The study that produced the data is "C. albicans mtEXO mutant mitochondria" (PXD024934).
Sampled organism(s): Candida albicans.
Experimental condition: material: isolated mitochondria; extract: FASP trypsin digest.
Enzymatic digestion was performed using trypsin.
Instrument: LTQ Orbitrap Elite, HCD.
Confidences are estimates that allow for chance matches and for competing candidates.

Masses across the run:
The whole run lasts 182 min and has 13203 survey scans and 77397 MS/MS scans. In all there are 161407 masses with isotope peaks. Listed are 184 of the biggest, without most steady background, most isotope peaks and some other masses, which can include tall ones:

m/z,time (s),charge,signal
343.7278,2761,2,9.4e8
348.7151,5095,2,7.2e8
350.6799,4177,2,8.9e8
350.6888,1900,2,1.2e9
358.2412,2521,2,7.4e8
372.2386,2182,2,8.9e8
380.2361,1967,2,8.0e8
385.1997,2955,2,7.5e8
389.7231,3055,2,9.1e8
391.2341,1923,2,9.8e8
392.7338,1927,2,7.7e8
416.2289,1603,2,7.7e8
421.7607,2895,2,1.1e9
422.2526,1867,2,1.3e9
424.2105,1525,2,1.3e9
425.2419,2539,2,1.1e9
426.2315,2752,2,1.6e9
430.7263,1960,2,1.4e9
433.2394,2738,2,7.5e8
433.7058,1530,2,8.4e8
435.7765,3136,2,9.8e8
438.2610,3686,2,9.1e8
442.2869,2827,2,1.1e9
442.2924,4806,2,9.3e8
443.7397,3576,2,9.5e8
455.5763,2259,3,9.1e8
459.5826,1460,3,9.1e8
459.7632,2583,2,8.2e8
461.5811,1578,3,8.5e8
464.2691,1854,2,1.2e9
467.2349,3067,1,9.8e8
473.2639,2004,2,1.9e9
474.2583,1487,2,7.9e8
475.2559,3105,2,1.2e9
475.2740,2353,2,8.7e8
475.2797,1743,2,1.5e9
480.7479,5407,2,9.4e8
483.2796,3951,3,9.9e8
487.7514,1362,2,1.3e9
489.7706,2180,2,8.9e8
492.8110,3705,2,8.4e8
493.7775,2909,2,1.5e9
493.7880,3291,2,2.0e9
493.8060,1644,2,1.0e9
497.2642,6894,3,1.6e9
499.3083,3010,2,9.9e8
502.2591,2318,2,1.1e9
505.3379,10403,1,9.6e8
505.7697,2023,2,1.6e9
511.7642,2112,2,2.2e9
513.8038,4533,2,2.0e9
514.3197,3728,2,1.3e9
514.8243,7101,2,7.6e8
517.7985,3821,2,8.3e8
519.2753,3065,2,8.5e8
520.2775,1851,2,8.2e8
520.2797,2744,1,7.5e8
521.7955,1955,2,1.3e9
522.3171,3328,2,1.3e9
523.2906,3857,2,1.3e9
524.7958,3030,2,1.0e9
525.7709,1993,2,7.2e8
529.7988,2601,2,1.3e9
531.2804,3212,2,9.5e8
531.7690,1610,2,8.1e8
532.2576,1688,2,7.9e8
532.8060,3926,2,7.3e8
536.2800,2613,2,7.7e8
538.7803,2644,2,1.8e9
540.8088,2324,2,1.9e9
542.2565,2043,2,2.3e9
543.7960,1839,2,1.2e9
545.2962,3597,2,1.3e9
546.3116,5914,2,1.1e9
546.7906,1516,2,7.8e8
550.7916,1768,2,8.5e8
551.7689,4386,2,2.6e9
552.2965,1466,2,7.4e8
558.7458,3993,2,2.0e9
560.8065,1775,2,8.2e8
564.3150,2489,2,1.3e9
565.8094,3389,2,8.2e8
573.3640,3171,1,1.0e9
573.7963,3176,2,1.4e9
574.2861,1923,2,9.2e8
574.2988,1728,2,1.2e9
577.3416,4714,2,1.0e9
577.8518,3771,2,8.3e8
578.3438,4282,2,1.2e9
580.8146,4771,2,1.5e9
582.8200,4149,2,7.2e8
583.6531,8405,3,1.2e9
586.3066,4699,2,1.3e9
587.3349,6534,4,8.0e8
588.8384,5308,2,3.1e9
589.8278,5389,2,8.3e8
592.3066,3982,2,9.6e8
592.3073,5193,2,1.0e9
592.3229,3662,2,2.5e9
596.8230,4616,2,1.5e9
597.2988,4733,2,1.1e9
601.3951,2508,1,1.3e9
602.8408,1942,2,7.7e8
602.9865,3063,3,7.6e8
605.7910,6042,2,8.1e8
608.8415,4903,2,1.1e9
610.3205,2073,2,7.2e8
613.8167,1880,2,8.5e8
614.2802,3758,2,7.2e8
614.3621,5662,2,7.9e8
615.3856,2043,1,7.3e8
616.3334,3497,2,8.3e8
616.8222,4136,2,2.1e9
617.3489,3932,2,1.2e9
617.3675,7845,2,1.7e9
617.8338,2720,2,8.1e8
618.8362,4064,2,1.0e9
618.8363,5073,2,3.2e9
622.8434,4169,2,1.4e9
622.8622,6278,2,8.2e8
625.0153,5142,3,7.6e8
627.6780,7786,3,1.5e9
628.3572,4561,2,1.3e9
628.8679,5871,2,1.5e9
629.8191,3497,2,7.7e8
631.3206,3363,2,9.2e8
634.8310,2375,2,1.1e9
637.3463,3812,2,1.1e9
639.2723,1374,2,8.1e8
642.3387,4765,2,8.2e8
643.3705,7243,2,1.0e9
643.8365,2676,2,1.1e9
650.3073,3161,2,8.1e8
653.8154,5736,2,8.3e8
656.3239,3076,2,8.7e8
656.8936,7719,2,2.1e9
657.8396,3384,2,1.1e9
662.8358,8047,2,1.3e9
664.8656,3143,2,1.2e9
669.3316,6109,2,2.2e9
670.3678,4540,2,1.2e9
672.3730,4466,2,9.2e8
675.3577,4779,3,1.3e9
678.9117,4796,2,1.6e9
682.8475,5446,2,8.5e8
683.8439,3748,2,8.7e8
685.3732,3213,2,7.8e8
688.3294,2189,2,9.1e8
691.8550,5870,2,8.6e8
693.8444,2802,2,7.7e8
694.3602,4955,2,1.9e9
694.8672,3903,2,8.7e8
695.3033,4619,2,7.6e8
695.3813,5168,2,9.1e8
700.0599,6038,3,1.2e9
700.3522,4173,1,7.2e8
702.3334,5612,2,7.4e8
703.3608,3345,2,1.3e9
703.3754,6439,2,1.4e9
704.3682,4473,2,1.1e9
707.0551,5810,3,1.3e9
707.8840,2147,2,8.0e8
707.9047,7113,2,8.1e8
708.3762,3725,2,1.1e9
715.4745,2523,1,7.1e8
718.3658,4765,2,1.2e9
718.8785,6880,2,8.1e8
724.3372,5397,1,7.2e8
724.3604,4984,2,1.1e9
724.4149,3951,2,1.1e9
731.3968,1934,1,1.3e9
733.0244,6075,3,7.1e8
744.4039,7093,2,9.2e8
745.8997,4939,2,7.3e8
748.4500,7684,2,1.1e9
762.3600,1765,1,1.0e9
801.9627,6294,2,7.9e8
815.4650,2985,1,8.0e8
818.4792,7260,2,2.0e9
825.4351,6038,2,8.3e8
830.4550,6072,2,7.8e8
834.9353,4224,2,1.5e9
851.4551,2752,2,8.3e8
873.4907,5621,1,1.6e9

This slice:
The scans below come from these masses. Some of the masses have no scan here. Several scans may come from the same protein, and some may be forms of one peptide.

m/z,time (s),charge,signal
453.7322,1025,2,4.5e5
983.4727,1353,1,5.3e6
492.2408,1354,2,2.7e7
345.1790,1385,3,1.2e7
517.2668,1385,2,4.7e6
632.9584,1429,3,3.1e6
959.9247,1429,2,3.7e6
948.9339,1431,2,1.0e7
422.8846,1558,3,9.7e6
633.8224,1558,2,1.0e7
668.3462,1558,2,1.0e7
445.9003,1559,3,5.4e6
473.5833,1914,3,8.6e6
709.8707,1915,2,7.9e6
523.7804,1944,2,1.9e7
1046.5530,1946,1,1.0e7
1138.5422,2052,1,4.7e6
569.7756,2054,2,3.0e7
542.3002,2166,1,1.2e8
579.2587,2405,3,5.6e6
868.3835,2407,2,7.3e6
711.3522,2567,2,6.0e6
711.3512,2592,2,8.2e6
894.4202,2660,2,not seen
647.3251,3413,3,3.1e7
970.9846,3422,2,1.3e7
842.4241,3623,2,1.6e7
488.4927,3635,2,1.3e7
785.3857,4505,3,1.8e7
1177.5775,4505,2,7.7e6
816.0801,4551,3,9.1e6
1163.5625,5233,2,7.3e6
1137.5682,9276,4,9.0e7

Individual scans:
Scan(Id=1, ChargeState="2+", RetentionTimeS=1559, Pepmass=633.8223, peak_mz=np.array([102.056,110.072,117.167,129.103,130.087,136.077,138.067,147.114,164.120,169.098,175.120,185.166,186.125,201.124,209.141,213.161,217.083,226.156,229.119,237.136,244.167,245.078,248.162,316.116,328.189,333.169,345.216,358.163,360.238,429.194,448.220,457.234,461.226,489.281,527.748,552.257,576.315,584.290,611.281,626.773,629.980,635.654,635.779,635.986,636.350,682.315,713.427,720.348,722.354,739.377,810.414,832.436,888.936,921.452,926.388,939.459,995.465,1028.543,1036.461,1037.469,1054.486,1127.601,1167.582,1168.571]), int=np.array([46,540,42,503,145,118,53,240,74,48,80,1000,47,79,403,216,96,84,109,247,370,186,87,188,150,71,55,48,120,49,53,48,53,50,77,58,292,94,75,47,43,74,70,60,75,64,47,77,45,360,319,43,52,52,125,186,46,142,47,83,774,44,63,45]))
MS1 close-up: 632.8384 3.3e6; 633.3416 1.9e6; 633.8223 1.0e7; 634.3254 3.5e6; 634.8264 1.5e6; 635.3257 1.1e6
Candidate sequences:
  VIDEAYSEGRK (99%)
Protein: Uncharacterized protein (CAALFM_C111200WA, A0A1D8PF42)
Ion assignments:
102.056: Imm-E
129.103: y(1)-H2O+
130.087: y(1)-NH3+
136.077: Imm-Y
147.114: y(1)+
185.166: a(2)+
201.124: int. ID-CO
213.161: b(2)+
217.083: int. SE
229.119: int. ID
245.078: int. DE
316.116: int. DEA
328.189: b(3)+
358.163: int. IDE
360.238: y(3)+
457.234: b(4)+
461.226: y(8)-H2O++
489.281: y(4)+
527.748: y(9)++
552.257: b(10)-NH3++
576.315: y(5)+
584.290: y(10)++
722.354: y(6)-NH3+
739.377: y(6)+
810.414: y(7)+
921.452: y(8)-H2O+
939.459: y(8)+
1037.469: y(9)-NH3+
1054.486: y(9)+
1167.582: y(10)+
Apparently also in the isolation window: HVNNSPALSTPK/2 at m/z 632.84, with b(2)+ 237.136, y(2)+ 244.167, y(3)+ 345.216, y(7)+ 713.427, b(7)+ 720.348, y(10)+ 1028.543

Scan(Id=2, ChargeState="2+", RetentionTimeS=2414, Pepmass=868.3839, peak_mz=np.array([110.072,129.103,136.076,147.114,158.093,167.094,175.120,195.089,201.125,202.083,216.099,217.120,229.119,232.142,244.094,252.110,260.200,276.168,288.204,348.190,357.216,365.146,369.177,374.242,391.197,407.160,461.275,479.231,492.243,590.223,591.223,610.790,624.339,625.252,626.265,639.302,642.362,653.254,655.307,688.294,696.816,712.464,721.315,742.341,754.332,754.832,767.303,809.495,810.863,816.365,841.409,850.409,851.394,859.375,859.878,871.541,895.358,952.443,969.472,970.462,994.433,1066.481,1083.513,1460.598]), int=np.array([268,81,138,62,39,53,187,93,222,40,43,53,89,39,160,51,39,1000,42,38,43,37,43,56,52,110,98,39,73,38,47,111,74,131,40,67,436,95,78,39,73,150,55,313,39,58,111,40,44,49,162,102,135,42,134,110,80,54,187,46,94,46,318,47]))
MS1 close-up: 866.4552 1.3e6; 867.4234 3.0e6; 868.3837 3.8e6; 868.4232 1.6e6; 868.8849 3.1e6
Candidate sequences:
  DIDDGHNQVSYTDTR (99%)
Protein: Uncharacterized protein (CAALFM_C111200WA, A0A1D8PF42)
Ion assignments:
110.072: Imm-H
136.076: Imm-Y
158.093: y(1)-NH3+
167.094: int. GH-CO
175.120: y(1)+
195.089: int. GH
201.125: a(2)+
229.119: b(2)+
252.110: int. HN
276.168: y(2)+
391.197: y(3)+
492.243: y(4)+
610.790: y(10)++
639.302: y(11)++
653.254: b(6)+
655.307: y(5)+
688.294: y(12)-NH3++
696.816: y(12)++
742.341: y(6)+
754.332: y(13)++
754.832: y(13)++ 13C
767.303: b(7)+
810.863: y(14)++
841.409: y(7)+
859.375: precursor-H2O++
859.878: precursor-NH3++
895.358: b(8)+
952.443: y(8)-NH3+
969.472: y(8)+
994.433: b(9)+
1066.481: y(9)-NH3+
1083.513: y(9)+
1460.598: b(13)+

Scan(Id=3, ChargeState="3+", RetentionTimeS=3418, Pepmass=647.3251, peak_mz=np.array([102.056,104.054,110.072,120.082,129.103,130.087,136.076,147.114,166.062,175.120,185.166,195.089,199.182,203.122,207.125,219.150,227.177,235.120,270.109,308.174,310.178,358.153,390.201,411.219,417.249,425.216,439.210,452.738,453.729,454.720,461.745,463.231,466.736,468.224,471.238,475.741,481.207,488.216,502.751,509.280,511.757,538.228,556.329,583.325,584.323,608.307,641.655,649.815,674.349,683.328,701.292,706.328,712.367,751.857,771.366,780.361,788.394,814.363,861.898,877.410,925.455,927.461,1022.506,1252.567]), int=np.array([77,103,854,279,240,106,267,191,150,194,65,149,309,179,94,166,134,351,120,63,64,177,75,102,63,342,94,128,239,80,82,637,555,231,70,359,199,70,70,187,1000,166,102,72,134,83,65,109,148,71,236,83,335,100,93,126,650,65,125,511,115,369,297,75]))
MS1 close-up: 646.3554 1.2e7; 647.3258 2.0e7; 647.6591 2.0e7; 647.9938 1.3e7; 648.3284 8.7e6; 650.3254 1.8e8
Candidate sequences:
  SREPLEHTIPGDFANEK (99%)
Protein: Uncharacterized protein (CAALFM_C111200WA, A0A1D8PF42)
Ion assignments:
102.056: Imm-E
110.072: Imm-H
120.082: Imm-F
129.103: y(1)-H2O+
130.087: y(1)-NH3+
147.114: y(1)+
270.109: int. PGD
390.201: y(3)+
425.216: b(7)++
439.210: y(8)++
466.736: b(8)-H2O++
475.741: b(8)++
488.216: int. PGDFA
583.325: b(5)+
608.307: y(5)+
641.655: precursor-NH3+++
712.367: b(6)+
780.361: y(7)+
877.410: y(8)+

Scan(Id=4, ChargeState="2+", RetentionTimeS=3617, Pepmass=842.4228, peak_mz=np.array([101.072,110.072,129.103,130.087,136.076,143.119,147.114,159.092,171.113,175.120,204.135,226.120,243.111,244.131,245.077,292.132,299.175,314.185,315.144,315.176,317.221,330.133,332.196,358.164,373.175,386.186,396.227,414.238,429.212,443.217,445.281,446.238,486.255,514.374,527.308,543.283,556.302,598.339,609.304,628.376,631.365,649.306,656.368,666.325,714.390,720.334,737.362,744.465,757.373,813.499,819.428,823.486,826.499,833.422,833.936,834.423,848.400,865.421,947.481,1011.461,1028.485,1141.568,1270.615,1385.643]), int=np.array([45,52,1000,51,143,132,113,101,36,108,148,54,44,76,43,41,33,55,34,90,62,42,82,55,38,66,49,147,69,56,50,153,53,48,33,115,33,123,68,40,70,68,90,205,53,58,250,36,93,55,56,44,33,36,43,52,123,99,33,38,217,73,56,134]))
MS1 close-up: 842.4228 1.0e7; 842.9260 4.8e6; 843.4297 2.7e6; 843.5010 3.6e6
Candidate sequences:
  GLKDELYQAGYNQGK (99%)
Protein: Uncharacterized protein (CAALFM_C111200WA, A0A1D8PF42)
Ion assignments:
101.072: Imm-Q
129.103: y(1)-H2O+
130.087: y(1)-NH3+
136.076: Imm-Y
143.119: a(2)+
147.114: y(1)+
171.113: b(2)+
204.135: y(2)+
243.111: int. NQ
244.131: int. KD
245.077: int. DE
292.132: int. YQ
314.185: y(3)-H2O+
332.196: y(3)+
358.164: int. DEL
373.175: int. KDE
396.227: b(4)-H2O+
414.238: b(4)+
429.212: y(4)-NH3+
446.238: y(4)+
486.255: int. LKDE
543.283: b(5)+
609.304: y(5)+
656.368: b(6)+
666.325: y(6)+
720.334: y(7)-NH3+
737.362: y(7)+
757.373: y(13)++
819.428: b(7)+
833.422: precursor-H2O++
848.400: y(8)-NH3+
865.421: y(8)+
947.481: b(8)+
1011.461: y(9)-NH3+
1028.485: y(9)+
1141.568: y(10)+
1270.615: y(11)+
1385.643: y(12)+

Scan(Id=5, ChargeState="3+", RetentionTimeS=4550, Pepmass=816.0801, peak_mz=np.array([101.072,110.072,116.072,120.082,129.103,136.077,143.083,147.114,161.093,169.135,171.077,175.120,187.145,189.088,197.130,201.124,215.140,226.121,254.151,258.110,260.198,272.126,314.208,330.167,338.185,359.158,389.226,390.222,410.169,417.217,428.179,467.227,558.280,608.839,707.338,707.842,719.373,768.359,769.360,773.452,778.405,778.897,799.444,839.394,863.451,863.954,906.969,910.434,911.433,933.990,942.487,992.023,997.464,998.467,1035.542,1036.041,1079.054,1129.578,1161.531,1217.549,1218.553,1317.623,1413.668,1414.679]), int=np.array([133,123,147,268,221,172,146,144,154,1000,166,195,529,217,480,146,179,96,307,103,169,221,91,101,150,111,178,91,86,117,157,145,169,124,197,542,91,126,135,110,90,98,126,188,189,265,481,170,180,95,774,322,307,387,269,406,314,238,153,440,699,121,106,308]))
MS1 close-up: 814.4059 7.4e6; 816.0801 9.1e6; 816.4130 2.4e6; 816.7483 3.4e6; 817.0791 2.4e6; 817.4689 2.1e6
Candidate sequences:
  STTSSVASGLSHDREVIAESSIGR (99%)
Protein: Uncharacterized protein (CAALFM_C111200WA, A0A1D8PF42)
Ion assignments:
110.072: Imm-H
161.093: a(2)+
171.077: b(2)-H2O+
175.120: y(1)+
189.088: b(2)+
272.126: b(3)-H2O+
338.185: int. LSH
359.158: b(4)-H2O+
608.839: y(11)++
719.373: y(7)+
778.405: y(14)++
863.451: y(16)++
863.954: y(16)++ 13C
906.969: y(17)++
942.487: y(18)++
992.023: y(19)++
1035.542: y(20)++
1036.041: y(20)++ 13C
1079.054: y(21)++
1129.578: y(22)++

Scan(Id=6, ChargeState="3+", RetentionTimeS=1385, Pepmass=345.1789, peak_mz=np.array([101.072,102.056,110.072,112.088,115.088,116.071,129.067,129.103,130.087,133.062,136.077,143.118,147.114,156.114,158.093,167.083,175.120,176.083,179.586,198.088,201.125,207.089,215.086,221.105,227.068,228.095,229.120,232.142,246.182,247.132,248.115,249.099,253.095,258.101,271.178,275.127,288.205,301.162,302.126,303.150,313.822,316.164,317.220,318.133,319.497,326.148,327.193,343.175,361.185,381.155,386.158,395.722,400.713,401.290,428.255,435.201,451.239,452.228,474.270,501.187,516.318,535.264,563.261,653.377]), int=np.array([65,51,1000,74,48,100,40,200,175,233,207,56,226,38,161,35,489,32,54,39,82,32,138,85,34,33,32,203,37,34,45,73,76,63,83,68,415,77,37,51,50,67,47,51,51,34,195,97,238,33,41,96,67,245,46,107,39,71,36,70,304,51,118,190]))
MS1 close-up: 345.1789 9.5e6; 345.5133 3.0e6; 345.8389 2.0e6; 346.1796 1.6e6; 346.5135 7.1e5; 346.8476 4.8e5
Candidate sequences:
  DQHHDILR (99%)
Protein: Uncharacterized protein (CAALFM_C111200WA, A0A1D8PF42)
Ion assignments:
101.072: Imm-Q
110.072: Imm-H
112.088: Imm-R-NH3
158.093: y(1)-NH3+
175.120: y(1)+
201.125: int. DI-CO
227.068: b(2)-NH3+
229.120: int. DI
247.132: int. HH-CO
253.095: int. HD
271.178: y(2)-NH3+
275.127: int. HH
288.205: y(2)+
327.193: y(5)++
381.155: b(3)+
395.722: y(6)++
401.290: y(3)+
451.239: y(7)-NH3++
501.187: b(4)-NH3+
516.318: y(4)+
653.377: y(5)+

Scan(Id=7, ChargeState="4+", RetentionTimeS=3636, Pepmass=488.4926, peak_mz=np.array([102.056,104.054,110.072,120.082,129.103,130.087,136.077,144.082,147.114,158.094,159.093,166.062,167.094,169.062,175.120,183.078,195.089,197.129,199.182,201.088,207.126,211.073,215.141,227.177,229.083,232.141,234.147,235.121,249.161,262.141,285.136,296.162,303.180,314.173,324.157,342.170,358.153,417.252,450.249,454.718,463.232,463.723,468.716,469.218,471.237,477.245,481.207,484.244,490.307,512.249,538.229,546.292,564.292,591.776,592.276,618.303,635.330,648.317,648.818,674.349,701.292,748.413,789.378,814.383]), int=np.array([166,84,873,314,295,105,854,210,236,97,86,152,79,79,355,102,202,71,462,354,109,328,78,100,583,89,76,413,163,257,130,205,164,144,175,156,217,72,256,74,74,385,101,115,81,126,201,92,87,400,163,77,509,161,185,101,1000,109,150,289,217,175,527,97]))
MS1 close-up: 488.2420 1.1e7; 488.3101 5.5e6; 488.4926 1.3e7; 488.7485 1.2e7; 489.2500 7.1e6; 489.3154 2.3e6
Candidate sequences: no peptide assigned

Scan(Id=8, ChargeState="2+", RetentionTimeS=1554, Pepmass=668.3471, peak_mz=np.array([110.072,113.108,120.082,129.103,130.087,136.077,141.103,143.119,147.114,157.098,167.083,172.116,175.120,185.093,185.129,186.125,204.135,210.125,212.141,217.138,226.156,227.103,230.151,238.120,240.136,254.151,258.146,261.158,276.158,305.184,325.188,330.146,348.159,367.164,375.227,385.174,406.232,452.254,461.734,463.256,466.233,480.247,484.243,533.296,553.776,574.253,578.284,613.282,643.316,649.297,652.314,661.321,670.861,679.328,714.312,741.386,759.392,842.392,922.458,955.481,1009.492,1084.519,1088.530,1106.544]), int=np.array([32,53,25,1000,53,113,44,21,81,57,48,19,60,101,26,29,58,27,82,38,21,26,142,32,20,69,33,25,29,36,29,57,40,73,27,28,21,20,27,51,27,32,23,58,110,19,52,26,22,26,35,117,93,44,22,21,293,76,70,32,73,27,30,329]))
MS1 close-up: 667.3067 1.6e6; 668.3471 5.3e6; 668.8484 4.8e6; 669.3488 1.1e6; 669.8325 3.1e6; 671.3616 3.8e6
Candidate sequences:
  TKPSYPEGTVEK (99%)
Protein: Uncharacterized protein (CAALFM_C111200WA, A0A1D8PF42)
Ion assignments:
129.103: y(1)-H2O+
130.087: y(1)-NH3+
136.077: Imm-Y
147.114: y(1)+
212.141: b(2)-H2O+
230.151: b(2)+
258.146: y(2)-H2O+
276.158: y(2)+
330.146: int. PSY-H2O
348.159: int. PSY
375.227: y(3)+
385.174: int. PEGT
461.734: y(8)++
484.243: int. PEGTV
533.296: y(5)+
553.776: y(10)++
574.253: int. PSYPE
741.386: y(7)-H2O+
759.392: y(7)+
922.458: y(8)+
1009.492: y(9)+
1088.530: y(10)-H2O+
1106.544: y(10)+

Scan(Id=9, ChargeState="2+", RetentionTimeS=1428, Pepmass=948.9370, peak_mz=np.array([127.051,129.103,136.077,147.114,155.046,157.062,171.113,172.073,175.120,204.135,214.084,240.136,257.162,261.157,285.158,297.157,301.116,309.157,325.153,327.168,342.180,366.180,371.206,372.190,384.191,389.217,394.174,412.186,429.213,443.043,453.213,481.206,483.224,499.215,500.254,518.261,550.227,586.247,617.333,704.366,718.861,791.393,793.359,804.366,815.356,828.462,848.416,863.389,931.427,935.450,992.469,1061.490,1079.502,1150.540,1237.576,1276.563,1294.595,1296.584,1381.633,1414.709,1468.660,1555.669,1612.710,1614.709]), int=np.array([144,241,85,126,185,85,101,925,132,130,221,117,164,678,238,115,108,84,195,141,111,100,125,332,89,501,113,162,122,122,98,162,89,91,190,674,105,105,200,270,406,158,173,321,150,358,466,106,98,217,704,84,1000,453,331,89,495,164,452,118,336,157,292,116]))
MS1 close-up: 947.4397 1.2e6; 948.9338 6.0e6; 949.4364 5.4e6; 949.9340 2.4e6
Candidate sequences:
  GNIGSSSGSASGSGSSVEQGGK (99%)
Protein: Uncharacterized protein (CAALFM_C111200WA, A0A1D8PF42)
Ion assignments:
129.103: y(1)-H2O+
147.114: y(1)+
155.046: b(2)-NH3+
171.113: int. IG
172.073: b(2)+
204.135: y(2)+
257.162: a(3)+
261.157: y(3)+
285.158: b(3)+
325.153: b(4)-NH3+
342.180: b(4)+
371.206: y(4)-H2O+
372.190: y(4)-NH3+
389.217: y(4)+
412.186: b(5)-NH3+
429.213: b(5)+
499.215: b(6)-NH3+
500.254: y(5)-H2O+
518.261: y(5)+
586.247: b(7)-NH3+
617.333: y(6)+
704.366: y(7)+
791.393: y(8)+
848.416: y(9)+
935.450: y(10)+
992.469: y(11)+
1061.490: y(12)-H2O+
1079.502: y(12)+
1150.540: y(13)+
1237.576: y(14)+
1294.595: y(15)+
1381.633: y(16)+
1468.660: y(17)+
1612.710: y(19)+

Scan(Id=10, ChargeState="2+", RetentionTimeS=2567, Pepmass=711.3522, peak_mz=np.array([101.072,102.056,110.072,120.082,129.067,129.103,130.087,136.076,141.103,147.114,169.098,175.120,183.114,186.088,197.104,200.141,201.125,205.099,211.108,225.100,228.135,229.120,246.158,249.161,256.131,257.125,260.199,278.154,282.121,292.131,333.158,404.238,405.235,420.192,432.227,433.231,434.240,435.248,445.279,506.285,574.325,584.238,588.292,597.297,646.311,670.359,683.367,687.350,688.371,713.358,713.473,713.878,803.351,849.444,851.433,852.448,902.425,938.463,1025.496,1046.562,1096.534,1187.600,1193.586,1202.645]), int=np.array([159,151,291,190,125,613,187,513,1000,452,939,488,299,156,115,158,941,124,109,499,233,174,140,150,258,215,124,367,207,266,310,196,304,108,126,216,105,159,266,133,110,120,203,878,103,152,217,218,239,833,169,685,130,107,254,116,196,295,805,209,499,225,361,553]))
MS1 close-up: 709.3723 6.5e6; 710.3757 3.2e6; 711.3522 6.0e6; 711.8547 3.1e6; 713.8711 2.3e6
Candidate sequences:
  EVPASSYNEGQLK (99%)
Protein: Uncharacterized protein (CAALFM_C111200WA, A0A1D8PF42)
Ion assignments:
101.072: Imm-Q
102.056: a(1)+
129.103: y(1)-H2O+
130.087: y(1)-NH3+
136.076: Imm-Y
147.114: y(1)+
201.125: a(2)+
211.108: b(2)-H2O+
229.120: b(2)+
256.131: int. PAS
260.199: y(2)+
445.279: y(4)+
574.325: y(5)+
588.292: y(11)-H2O++
597.297: y(11)++
670.359: y(6)-H2O+
688.371: y(6)+
851.433: y(7)+
938.463: y(8)+
1025.496: y(9)+
1096.534: y(10)+
1193.586: y(11)+

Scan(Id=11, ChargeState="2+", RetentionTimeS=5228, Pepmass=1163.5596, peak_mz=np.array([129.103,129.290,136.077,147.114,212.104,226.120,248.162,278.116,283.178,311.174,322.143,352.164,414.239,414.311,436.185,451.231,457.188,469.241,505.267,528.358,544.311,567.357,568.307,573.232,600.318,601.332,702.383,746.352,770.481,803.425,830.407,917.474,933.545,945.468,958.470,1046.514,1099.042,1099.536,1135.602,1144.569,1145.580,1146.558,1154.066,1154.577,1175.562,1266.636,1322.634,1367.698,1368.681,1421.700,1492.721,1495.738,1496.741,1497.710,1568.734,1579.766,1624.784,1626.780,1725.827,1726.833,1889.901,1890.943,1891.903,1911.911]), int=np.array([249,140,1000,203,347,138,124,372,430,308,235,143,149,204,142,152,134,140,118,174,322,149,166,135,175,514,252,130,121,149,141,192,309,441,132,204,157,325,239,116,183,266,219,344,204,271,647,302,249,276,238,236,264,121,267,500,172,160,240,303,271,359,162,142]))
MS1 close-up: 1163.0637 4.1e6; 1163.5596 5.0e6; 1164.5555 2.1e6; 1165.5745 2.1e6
Candidate sequences:
  SAYNPGGVSAVFEENTTGPQATK selected as M+1 (99%)
Protein: Uncharacterized protein (CAALFM_C111200WA, A0A1D8PF42)
Ion assignments:
129.103: y(1)-H2O+
136.077: Imm-Y
147.114: y(1)+
212.104: int. NP
226.120: int. PQ
248.162: y(2)+
278.116: int. YN
311.174: int. PGGV
322.143: b(3)+
436.185: b(4)+
469.241: int. PGGVSA
544.311: y(5)+
573.232: b(6)-NH3+
601.332: y(6)+
702.383: y(7)+
746.352: b(8)+
803.425: y(8)+
917.474: y(9)+
945.468: y(19)++
1046.514: y(10)+
1154.066: precursor-H2O++
1154.577: precursor-H2O++ 13C
1175.562: y(11)+
1322.634: y(12)+
1421.700: y(13)+
1492.721: y(14)+
1579.766: y(15)+

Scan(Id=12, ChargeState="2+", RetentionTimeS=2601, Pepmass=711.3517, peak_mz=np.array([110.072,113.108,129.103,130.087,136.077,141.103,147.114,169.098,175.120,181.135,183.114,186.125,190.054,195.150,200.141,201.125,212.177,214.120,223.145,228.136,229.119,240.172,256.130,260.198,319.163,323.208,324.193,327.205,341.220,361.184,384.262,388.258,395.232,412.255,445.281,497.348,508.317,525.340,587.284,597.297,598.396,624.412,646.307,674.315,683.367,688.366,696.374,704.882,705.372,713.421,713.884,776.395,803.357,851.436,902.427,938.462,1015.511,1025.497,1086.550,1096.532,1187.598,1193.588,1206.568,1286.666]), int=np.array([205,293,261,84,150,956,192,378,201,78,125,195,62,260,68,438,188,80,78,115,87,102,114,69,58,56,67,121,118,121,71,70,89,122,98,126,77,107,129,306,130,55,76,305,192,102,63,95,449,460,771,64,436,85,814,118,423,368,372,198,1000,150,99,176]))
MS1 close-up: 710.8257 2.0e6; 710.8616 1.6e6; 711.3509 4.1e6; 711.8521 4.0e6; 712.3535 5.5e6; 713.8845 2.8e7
The same precursor as scan 10. Shared peaks include that scan's y(4)+, y(6)+, y(7)+, y(8)+, y(9)+, y(10)+, y(11)+ and y(11)++.
Candidate sequences:
  EVPASSYNEGQLK (99%)
Protein: Uncharacterized protein (CAALFM_C111200WA, A0A1D8PF42)
Ion assignments:
129.103: y(1)-H2O+
130.087: y(1)-NH3+
136.077: Imm-Y
147.114: y(1)+
201.125: a(2)+
229.119: b(2)+
260.198: y(2)+
388.258: y(3)+
445.281: y(4)+
597.297: y(11)++
688.366: y(6)+
851.436: y(7)+
938.462: y(8)+
1025.497: y(9)+
1096.532: y(10)+
1193.588: y(11)+

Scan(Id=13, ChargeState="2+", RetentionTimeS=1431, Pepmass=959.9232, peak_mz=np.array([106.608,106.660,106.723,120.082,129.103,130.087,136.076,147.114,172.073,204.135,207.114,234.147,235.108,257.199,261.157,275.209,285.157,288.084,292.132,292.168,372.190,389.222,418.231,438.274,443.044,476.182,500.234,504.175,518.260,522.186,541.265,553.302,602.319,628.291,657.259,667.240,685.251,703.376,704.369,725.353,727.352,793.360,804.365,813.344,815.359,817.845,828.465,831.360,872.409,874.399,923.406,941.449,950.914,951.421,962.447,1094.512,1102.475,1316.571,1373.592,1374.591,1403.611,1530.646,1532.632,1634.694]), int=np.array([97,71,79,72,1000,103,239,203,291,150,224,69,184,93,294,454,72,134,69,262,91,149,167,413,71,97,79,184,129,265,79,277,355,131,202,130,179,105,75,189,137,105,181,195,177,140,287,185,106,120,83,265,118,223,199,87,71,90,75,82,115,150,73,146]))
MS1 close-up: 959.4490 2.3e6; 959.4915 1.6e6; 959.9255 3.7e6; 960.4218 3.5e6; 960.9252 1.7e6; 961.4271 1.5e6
Candidate sequences: not identified

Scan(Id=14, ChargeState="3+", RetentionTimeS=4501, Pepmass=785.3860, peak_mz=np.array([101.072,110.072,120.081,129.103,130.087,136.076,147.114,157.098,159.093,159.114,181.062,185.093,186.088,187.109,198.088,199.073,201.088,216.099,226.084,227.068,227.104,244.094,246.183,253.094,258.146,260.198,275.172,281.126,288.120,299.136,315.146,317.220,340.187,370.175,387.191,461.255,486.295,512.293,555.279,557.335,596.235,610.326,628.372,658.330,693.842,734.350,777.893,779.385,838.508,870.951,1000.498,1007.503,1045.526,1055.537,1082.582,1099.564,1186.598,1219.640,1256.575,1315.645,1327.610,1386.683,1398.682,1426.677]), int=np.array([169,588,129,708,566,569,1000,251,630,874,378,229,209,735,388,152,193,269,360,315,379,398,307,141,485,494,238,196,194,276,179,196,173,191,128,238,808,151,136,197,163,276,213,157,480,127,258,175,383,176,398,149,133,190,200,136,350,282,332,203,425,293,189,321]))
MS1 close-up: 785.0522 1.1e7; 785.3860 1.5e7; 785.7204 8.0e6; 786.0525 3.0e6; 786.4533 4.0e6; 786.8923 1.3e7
Candidate sequences:
  QDPSNASTYAVHDEPIAAPELK selected as M+1 (90%)
Protein: Uncharacterized protein (CAALFM_C111200WA, A0A1D8PF42)
Ion assignments:
101.072: a(1)+
110.072: Imm-H
129.103: y(1)-H2O+
130.087: y(1)-NH3+
136.076: Imm-Y
147.114: y(1)+
216.099: a(2)+
226.084: b(2)-H2O+
227.068: b(2)-NH3+
244.094: b(2)+
260.198: y(2)+
281.126: int. PSN-H2O
299.136: int. PSN
340.187: int. EPI
370.175: int. PSNA
486.295: y(4)+
557.335: y(5)+
596.235: b(6)-NH3+
610.326: y(11)++
628.372: y(6)+
779.385: precursor-NH3+++
838.508: y(8)+
870.951: y(16)++
1055.537: y(20)++
1082.582: y(10)+
1219.640: y(11)+

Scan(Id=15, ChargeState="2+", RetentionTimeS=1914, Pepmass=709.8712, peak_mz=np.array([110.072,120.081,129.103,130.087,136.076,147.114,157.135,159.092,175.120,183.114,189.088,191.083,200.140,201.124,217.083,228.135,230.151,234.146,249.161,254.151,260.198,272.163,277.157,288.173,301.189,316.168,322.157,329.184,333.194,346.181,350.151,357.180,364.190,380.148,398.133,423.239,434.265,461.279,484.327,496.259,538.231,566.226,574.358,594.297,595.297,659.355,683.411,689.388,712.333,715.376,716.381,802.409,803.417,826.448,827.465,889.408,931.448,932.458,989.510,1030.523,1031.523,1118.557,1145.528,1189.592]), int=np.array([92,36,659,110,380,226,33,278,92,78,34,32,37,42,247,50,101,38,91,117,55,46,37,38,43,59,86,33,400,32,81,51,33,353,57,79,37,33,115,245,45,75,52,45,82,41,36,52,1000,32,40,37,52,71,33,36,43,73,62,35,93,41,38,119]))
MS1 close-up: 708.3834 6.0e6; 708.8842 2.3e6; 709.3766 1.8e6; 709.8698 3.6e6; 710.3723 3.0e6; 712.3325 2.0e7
Candidate sequences:
  TKAEYHDLSNLK (99%)
Protein: Uncharacterized protein (CAALFM_C111200WA, A0A1D8PF42)
Ion assignments:
110.072: Imm-H
129.103: y(1)-H2O+
130.087: y(1)-NH3+
136.076: Imm-Y
147.114: y(1)+
230.151: b(2)+
260.198: y(2)+
301.189: b(3)+
329.184: int. KAE
461.279: y(4)+
574.358: y(5)+
595.297: y(10)++
689.388: y(6)+
826.448: y(7)+
989.510: y(8)+
1118.557: y(9)+
1189.592: y(10)+

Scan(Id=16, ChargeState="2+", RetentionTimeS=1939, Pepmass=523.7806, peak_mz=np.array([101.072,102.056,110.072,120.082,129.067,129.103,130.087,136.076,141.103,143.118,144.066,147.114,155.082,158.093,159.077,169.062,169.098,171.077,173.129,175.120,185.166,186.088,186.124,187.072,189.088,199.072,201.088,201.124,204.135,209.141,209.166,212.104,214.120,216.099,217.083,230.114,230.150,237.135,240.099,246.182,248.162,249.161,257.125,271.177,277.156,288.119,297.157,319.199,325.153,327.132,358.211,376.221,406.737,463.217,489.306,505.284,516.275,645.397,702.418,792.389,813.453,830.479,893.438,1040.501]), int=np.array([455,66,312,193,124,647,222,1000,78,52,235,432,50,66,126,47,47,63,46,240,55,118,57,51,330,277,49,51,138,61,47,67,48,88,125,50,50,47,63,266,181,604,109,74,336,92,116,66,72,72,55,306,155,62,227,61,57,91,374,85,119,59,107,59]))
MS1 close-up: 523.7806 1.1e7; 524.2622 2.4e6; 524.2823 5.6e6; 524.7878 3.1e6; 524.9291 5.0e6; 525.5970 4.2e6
Candidate sequences:
  DTQGGVLGATK (99%)
Protein: Uncharacterized protein (CAALFM_C111200WA, A0A1D8PF42)
Ion assignments:
101.072: Imm-Q
129.103: y(1)-H2O+
130.087: y(1)-NH3+
147.114: y(1)+
189.088: a(2)+
199.072: b(2)-H2O+
212.104: int. GAT-H2O
214.120: int. GGV
217.083: b(2)+
230.114: int. GAT
230.150: y(2)-H2O+
248.162: y(2)+
319.199: y(3)+
327.132: b(3)-H2O+
358.211: y(4)-H2O+
376.221: y(4)+
406.737: y(9)-H2O++
489.306: y(5)+
645.397: y(7)+
702.418: y(8)+
813.453: y(9)-NH3+
830.479: y(9)+

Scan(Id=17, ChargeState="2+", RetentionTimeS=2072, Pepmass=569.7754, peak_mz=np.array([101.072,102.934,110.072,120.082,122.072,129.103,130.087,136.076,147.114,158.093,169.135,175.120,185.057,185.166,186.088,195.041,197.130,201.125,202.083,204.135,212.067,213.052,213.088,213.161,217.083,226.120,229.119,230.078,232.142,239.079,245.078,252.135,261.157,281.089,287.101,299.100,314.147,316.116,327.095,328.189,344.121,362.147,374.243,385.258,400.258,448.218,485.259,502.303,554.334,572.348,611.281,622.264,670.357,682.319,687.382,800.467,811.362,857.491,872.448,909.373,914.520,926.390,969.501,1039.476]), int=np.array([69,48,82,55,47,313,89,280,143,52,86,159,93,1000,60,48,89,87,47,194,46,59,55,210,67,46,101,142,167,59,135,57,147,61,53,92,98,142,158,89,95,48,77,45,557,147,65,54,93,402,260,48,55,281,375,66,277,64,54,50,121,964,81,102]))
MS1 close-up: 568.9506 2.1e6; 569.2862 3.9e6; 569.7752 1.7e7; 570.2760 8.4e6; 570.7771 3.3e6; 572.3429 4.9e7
Relative to scan 1, the neutral mass is about 128.09 Da lighter. Shared peaks include that scan's b(2)+ and b(3)+. Moved by the same mass: that scan's y(3)+ to 232.142 (y(2)+ here), y(5)+ to 448.218 (y(4)+ here), y(6)+ to 611.281 (y(5)+ here), y(7)+ to 682.319 (y(6)+ here), y(8)+ to 811.362 (y(7)+ here).
Candidate sequences:
  VIDEAYSEGR (99%)
Protein: Uncharacterized protein (CAALFM_C111200WA, A0A1D8PF42)
Ion assignments:
136.076: Imm-Y
158.093: y(1)-NH3+
175.120: y(1)+
185.166: a(2)+
201.125: int. ID-CO
213.161: b(2)+
217.083: int. SE
229.119: int. ID
232.142: y(2)+
245.078: int. DE
316.116: int. DEA
328.189: b(3)+
448.218: y(4)+
611.281: y(5)+
682.319: y(6)+
811.362: y(7)+
926.390: y(8)+
1039.476: y(9)+

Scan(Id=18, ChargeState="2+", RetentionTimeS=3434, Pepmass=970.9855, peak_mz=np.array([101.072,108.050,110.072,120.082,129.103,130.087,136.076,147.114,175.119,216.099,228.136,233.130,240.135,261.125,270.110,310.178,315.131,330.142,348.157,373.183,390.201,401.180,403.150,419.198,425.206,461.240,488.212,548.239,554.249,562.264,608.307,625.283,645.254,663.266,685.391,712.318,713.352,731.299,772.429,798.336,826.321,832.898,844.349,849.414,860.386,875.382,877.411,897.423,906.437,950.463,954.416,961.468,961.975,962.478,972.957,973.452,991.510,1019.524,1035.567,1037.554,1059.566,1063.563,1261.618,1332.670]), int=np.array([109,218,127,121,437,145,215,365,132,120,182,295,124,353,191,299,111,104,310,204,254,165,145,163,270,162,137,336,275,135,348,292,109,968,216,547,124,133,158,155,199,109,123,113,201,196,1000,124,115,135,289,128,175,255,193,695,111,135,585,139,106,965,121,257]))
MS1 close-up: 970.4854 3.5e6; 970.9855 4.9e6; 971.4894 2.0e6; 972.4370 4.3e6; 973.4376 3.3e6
Candidate sequences:
  SREPLEHTIPGDFANEK selected as M+1 (99%)
Protein: Uncharacterized protein (CAALFM_C111200WA, A0A1D8PF42)
Ion assignments:
110.072: Imm-H
120.082: Imm-F
129.103: y(1)-H2O+
130.087: y(1)-NH3+
147.114: y(1)+
270.110: int. PGD
315.131: int. ANE
373.183: b(3)+
390.201: y(3)+
461.240: y(4)+
608.307: y(5)+
832.898: b(15)++
849.414: b(7)+
860.386: y(8)-NH3+
877.411: y(8)+
897.423: b(16)++
950.463: b(8)+
961.468: precursor-H2O++
961.975: precursor-NH3++
962.478: precursor-NH3++ 13C
973.452: y(9)-NH3+
1035.567: a(9)+
1063.563: b(9)+
1332.670: b(12)+

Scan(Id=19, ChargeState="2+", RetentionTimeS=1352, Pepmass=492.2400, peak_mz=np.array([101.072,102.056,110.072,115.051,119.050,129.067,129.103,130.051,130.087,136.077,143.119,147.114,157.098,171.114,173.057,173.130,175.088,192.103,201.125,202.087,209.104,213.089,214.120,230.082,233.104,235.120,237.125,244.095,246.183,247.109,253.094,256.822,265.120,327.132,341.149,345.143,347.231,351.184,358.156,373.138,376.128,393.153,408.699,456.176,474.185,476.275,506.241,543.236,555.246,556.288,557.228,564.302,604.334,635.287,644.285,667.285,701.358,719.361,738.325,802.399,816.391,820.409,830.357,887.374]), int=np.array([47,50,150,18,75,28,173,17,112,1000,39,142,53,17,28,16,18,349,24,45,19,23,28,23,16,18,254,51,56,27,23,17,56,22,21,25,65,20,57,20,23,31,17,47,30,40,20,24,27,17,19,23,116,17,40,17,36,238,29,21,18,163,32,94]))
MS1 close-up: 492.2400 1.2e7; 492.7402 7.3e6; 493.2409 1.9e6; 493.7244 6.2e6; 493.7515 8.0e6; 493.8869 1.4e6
Candidate sequences:
  YTDGAETVK (99%)
Protein: Uncharacterized protein (CAALFM_C111200WA, A0A1D8PF42)
Ion assignments:
101.072: int. GA-CO
102.056: Imm-E
129.067: int. GA
129.103: y(1)-H2O+
130.087: y(1)-NH3+
136.077: Imm-Y
147.114: y(1)+
173.057: int. DG
173.130: int. TV-CO
201.125: int. TV
237.125: a(2)+
244.095: int. DGA
246.183: y(2)+
247.109: b(2)-H2O+
265.120: b(2)+
345.143: int. TDGA
347.231: y(3)+
373.138: int. DGAE
476.275: y(4)+
604.334: y(6)+
719.361: y(7)+
802.399: y(8)-H2O+
820.409: y(8)+

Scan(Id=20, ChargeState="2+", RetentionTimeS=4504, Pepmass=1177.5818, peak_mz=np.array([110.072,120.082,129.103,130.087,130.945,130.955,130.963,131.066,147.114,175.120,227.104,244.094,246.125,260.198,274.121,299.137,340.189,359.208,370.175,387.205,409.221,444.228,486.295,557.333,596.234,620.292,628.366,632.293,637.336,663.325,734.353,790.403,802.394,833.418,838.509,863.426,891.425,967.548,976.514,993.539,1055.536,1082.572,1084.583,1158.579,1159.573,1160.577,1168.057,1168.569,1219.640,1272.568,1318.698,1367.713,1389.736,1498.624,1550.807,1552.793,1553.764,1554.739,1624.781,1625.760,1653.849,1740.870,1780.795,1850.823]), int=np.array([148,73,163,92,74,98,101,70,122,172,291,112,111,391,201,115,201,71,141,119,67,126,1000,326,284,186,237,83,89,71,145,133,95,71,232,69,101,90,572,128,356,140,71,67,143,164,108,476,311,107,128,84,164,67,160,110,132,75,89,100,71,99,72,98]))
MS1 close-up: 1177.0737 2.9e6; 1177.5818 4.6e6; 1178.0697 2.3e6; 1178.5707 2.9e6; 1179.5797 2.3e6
Candidate sequences:
  QDPSNASTYAVHDEPIAAPELK selected as M+1 (98%)
Protein: Uncharacterized protein (CAALFM_C111200WA, A0A1D8PF42)
Ion assignments:
110.072: Imm-H
129.103: y(1)-H2O+
130.087: y(1)-NH3+
147.114: y(1)+
227.104: int. EP
244.094: b(2)+
260.198: y(2)+
299.137: int. PSN
340.189: int. EPI
370.175: int. PSNA
486.295: y(4)+
557.333: y(5)+
596.234: b(6)-NH3+
628.366: y(6)+
838.509: y(8)+
967.548: y(9)+
1055.536: y(20)++
1082.572: y(10)+
1168.057: precursor-H2O++
1168.569: precursor-NH3++
1219.640: y(11)+
1318.698: y(12)+
1389.736: y(13)+
1498.624: b(14)-NH3+
1552.793: y(14)+
1653.849: y(15)+
1740.870: y(16)+
1850.823: b(18)-NH3+

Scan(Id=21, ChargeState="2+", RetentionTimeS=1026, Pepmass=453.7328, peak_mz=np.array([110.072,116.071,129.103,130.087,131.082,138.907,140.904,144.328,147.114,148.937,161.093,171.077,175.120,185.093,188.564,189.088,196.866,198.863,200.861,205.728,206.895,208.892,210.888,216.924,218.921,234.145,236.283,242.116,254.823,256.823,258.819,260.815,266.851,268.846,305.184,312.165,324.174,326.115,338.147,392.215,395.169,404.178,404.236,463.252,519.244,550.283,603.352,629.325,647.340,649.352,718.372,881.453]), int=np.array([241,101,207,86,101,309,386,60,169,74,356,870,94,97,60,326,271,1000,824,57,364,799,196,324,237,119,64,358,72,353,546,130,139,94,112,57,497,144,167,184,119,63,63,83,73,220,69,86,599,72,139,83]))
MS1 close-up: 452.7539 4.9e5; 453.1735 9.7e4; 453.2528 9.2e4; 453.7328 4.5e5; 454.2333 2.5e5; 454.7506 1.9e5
Candidate sequences:
  TSAPSASASK (99%)
Protein: Uncharacterized protein (CAALFM_C111200WA, A0A1D8PF42)
Ion assignments:
129.103: y(1)-H2O+
130.087: y(1)-NH3+
147.114: y(1)+
161.093: a(2)+
171.077: b(2)-H2O+
189.088: b(2)+
234.145: y(2)+
242.116: b(3)-H2O+
305.184: y(3)+
324.174: y(7)++
392.215: y(4)+
463.252: y(5)+
550.283: y(6)+
629.325: y(7)-H2O+
647.340: y(7)+
718.372: y(8)+

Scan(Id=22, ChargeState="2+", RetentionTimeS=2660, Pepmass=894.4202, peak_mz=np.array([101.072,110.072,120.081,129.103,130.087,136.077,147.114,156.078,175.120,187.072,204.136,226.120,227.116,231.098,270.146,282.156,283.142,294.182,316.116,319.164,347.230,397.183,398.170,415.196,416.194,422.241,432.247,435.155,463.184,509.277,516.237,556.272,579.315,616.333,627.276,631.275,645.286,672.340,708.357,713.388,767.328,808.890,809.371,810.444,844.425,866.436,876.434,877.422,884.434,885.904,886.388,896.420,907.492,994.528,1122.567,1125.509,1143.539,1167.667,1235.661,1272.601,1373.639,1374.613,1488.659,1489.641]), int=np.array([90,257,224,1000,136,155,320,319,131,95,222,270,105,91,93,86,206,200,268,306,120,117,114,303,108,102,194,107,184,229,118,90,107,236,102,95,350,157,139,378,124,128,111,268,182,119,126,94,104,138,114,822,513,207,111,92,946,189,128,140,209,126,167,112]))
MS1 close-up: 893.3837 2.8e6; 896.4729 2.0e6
Candidate sequences:
  GNKDTEPSDTAYSGAFK (90%)
Protein: Uncharacterized protein (CAALFM_C111200WA, A0A1D8PF42)
Ion assignments:
120.081: Imm-F
129.103: y(1)-H2O+
130.087: y(1)-NH3+
136.077: Imm-Y
147.114: y(1)+
282.156: b(3)-H2O+
283.142: b(3)-NH3+
294.182: y(2)+
397.183: b(4)-H2O+
398.170: b(4)-NH3+
415.196: b(4)+
422.241: y(4)+
509.277: y(5)+
516.237: b(5)+
627.276: b(6)-H2O+
631.275: b(12)-H2O++
645.286: b(6)+
672.340: y(6)+
808.890: y(15)++
844.425: y(8)+
885.904: precursor-NH3++
1125.509: y(11)-H2O+
1143.539: y(11)+
1272.601: y(12)+
1373.639: y(13)+
1488.659: y(14)+

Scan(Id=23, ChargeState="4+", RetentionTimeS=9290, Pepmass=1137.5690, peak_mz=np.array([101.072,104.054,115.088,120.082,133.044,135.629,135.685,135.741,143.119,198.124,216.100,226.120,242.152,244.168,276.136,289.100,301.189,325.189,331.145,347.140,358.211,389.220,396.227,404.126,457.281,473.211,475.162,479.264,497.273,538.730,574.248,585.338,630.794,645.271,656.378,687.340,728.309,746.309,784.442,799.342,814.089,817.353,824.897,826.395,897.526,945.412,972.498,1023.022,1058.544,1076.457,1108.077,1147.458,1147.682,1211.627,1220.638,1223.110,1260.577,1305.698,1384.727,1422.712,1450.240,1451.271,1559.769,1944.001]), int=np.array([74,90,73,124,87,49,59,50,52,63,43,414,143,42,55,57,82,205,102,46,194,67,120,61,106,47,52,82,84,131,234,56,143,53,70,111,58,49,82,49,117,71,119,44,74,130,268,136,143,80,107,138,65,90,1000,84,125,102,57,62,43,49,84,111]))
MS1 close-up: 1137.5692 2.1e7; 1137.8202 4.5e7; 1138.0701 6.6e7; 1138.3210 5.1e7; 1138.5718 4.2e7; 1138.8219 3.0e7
Candidate sequences: no peptide assigned

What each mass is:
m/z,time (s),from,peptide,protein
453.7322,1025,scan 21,TSAPSASASK,Uncharacterized protein (A0A1D8PF42)
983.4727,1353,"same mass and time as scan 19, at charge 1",YTDGAETVK,Uncharacterized protein (A0A1D8PF42)
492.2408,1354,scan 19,YTDGAETVK,Uncharacterized protein (A0A1D8PF42)
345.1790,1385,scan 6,DQHHDILR,Uncharacterized protein (A0A1D8PF42)
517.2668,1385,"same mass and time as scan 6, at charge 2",DQHHDILR,Uncharacterized protein (A0A1D8PF42)
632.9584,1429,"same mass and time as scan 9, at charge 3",GNIGSSSGSASGSGSSVEQGGK,Uncharacterized protein (A0A1D8PF42)
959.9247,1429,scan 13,unknown,-
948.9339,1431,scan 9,GNIGSSSGSASGSGSSVEQGGK,Uncharacterized protein (A0A1D8PF42)
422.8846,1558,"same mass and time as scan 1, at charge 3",VIDEAYSEGRK,Uncharacterized protein (A0A1D8PF42)
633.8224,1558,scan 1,VIDEAYSEGRK,Uncharacterized protein (A0A1D8PF42)
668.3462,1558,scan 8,TKPSYPEGTVEK,Uncharacterized protein (A0A1D8PF42)
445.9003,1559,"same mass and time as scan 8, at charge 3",TKPSYPEGTVEK,Uncharacterized protein (A0A1D8PF42)
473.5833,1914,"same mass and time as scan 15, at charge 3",TKAEYHDLSNLK,Uncharacterized protein (A0A1D8PF42)
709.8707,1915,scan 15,TKAEYHDLSNLK,Uncharacterized protein (A0A1D8PF42)
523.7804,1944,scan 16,DTQGGVLGATK,Uncharacterized protein (A0A1D8PF42)
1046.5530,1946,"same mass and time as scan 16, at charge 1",DTQGGVLGATK,Uncharacterized protein (A0A1D8PF42)
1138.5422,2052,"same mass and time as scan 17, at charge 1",VIDEAYSEGR,Uncharacterized protein (A0A1D8PF42)
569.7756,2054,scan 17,VIDEAYSEGR,Uncharacterized protein (A0A1D8PF42)
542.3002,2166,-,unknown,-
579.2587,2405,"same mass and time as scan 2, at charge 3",DIDDGHNQVSYTDTR,Uncharacterized protein (A0A1D8PF42)
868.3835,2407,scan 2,DIDDGHNQVSYTDTR,Uncharacterized protein (A0A1D8PF42)
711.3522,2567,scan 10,EVPASSYNEGQLK,Uncharacterized protein (A0A1D8PF42)
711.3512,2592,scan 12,EVPASSYNEGQLK,Uncharacterized protein (A0A1D8PF42)
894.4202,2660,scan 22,GNKDTEPSDTAYSGAFK,Uncharacterized protein (A0A1D8PF42)
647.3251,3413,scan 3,SREPLEHTIPGDFANEK,Uncharacterized protein (A0A1D8PF42)
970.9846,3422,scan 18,SREPLEHTIPGDFANEK selected as M+1,Uncharacterized protein (A0A1D8PF42)
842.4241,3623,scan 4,GLKDELYQAGYNQGK,Uncharacterized protein (A0A1D8PF42)
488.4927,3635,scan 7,unknown,-
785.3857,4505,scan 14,QDPSNASTYAVHDEPIAAPELK selected as M+1,Uncharacterized protein (A0A1D8PF42)
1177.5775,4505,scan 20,QDPSNASTYAVHDEPIAAPELK selected as M+1,Uncharacterized protein (A0A1D8PF42)
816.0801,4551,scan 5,STTSSVASGLSHDREVIAESSIGR,Uncharacterized protein (A0A1D8PF42)
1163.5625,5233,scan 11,SAYNPGGVSAVFEENTTGPQATK selected as M+1,Uncharacterized protein (A0A1D8PF42)
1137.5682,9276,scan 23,unknown,-

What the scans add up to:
- Scans 1, 2, 3, 4, 5, 6, 8, 9, 10, 11, 12, 14, 15, 16, 17, 18, 19, 20, 21 and 22: 17 peptides of Uncharacterized protein (CAALFM_C111200WA, A0A1D8PF42). These scans cover residues 32-41, 46-56, 67-88, 92-99, 168-191, 200-216, 253-261, 271-281, 293-316, 372-394, 516-552, 596-612 and 627-654 of its 2551 residues.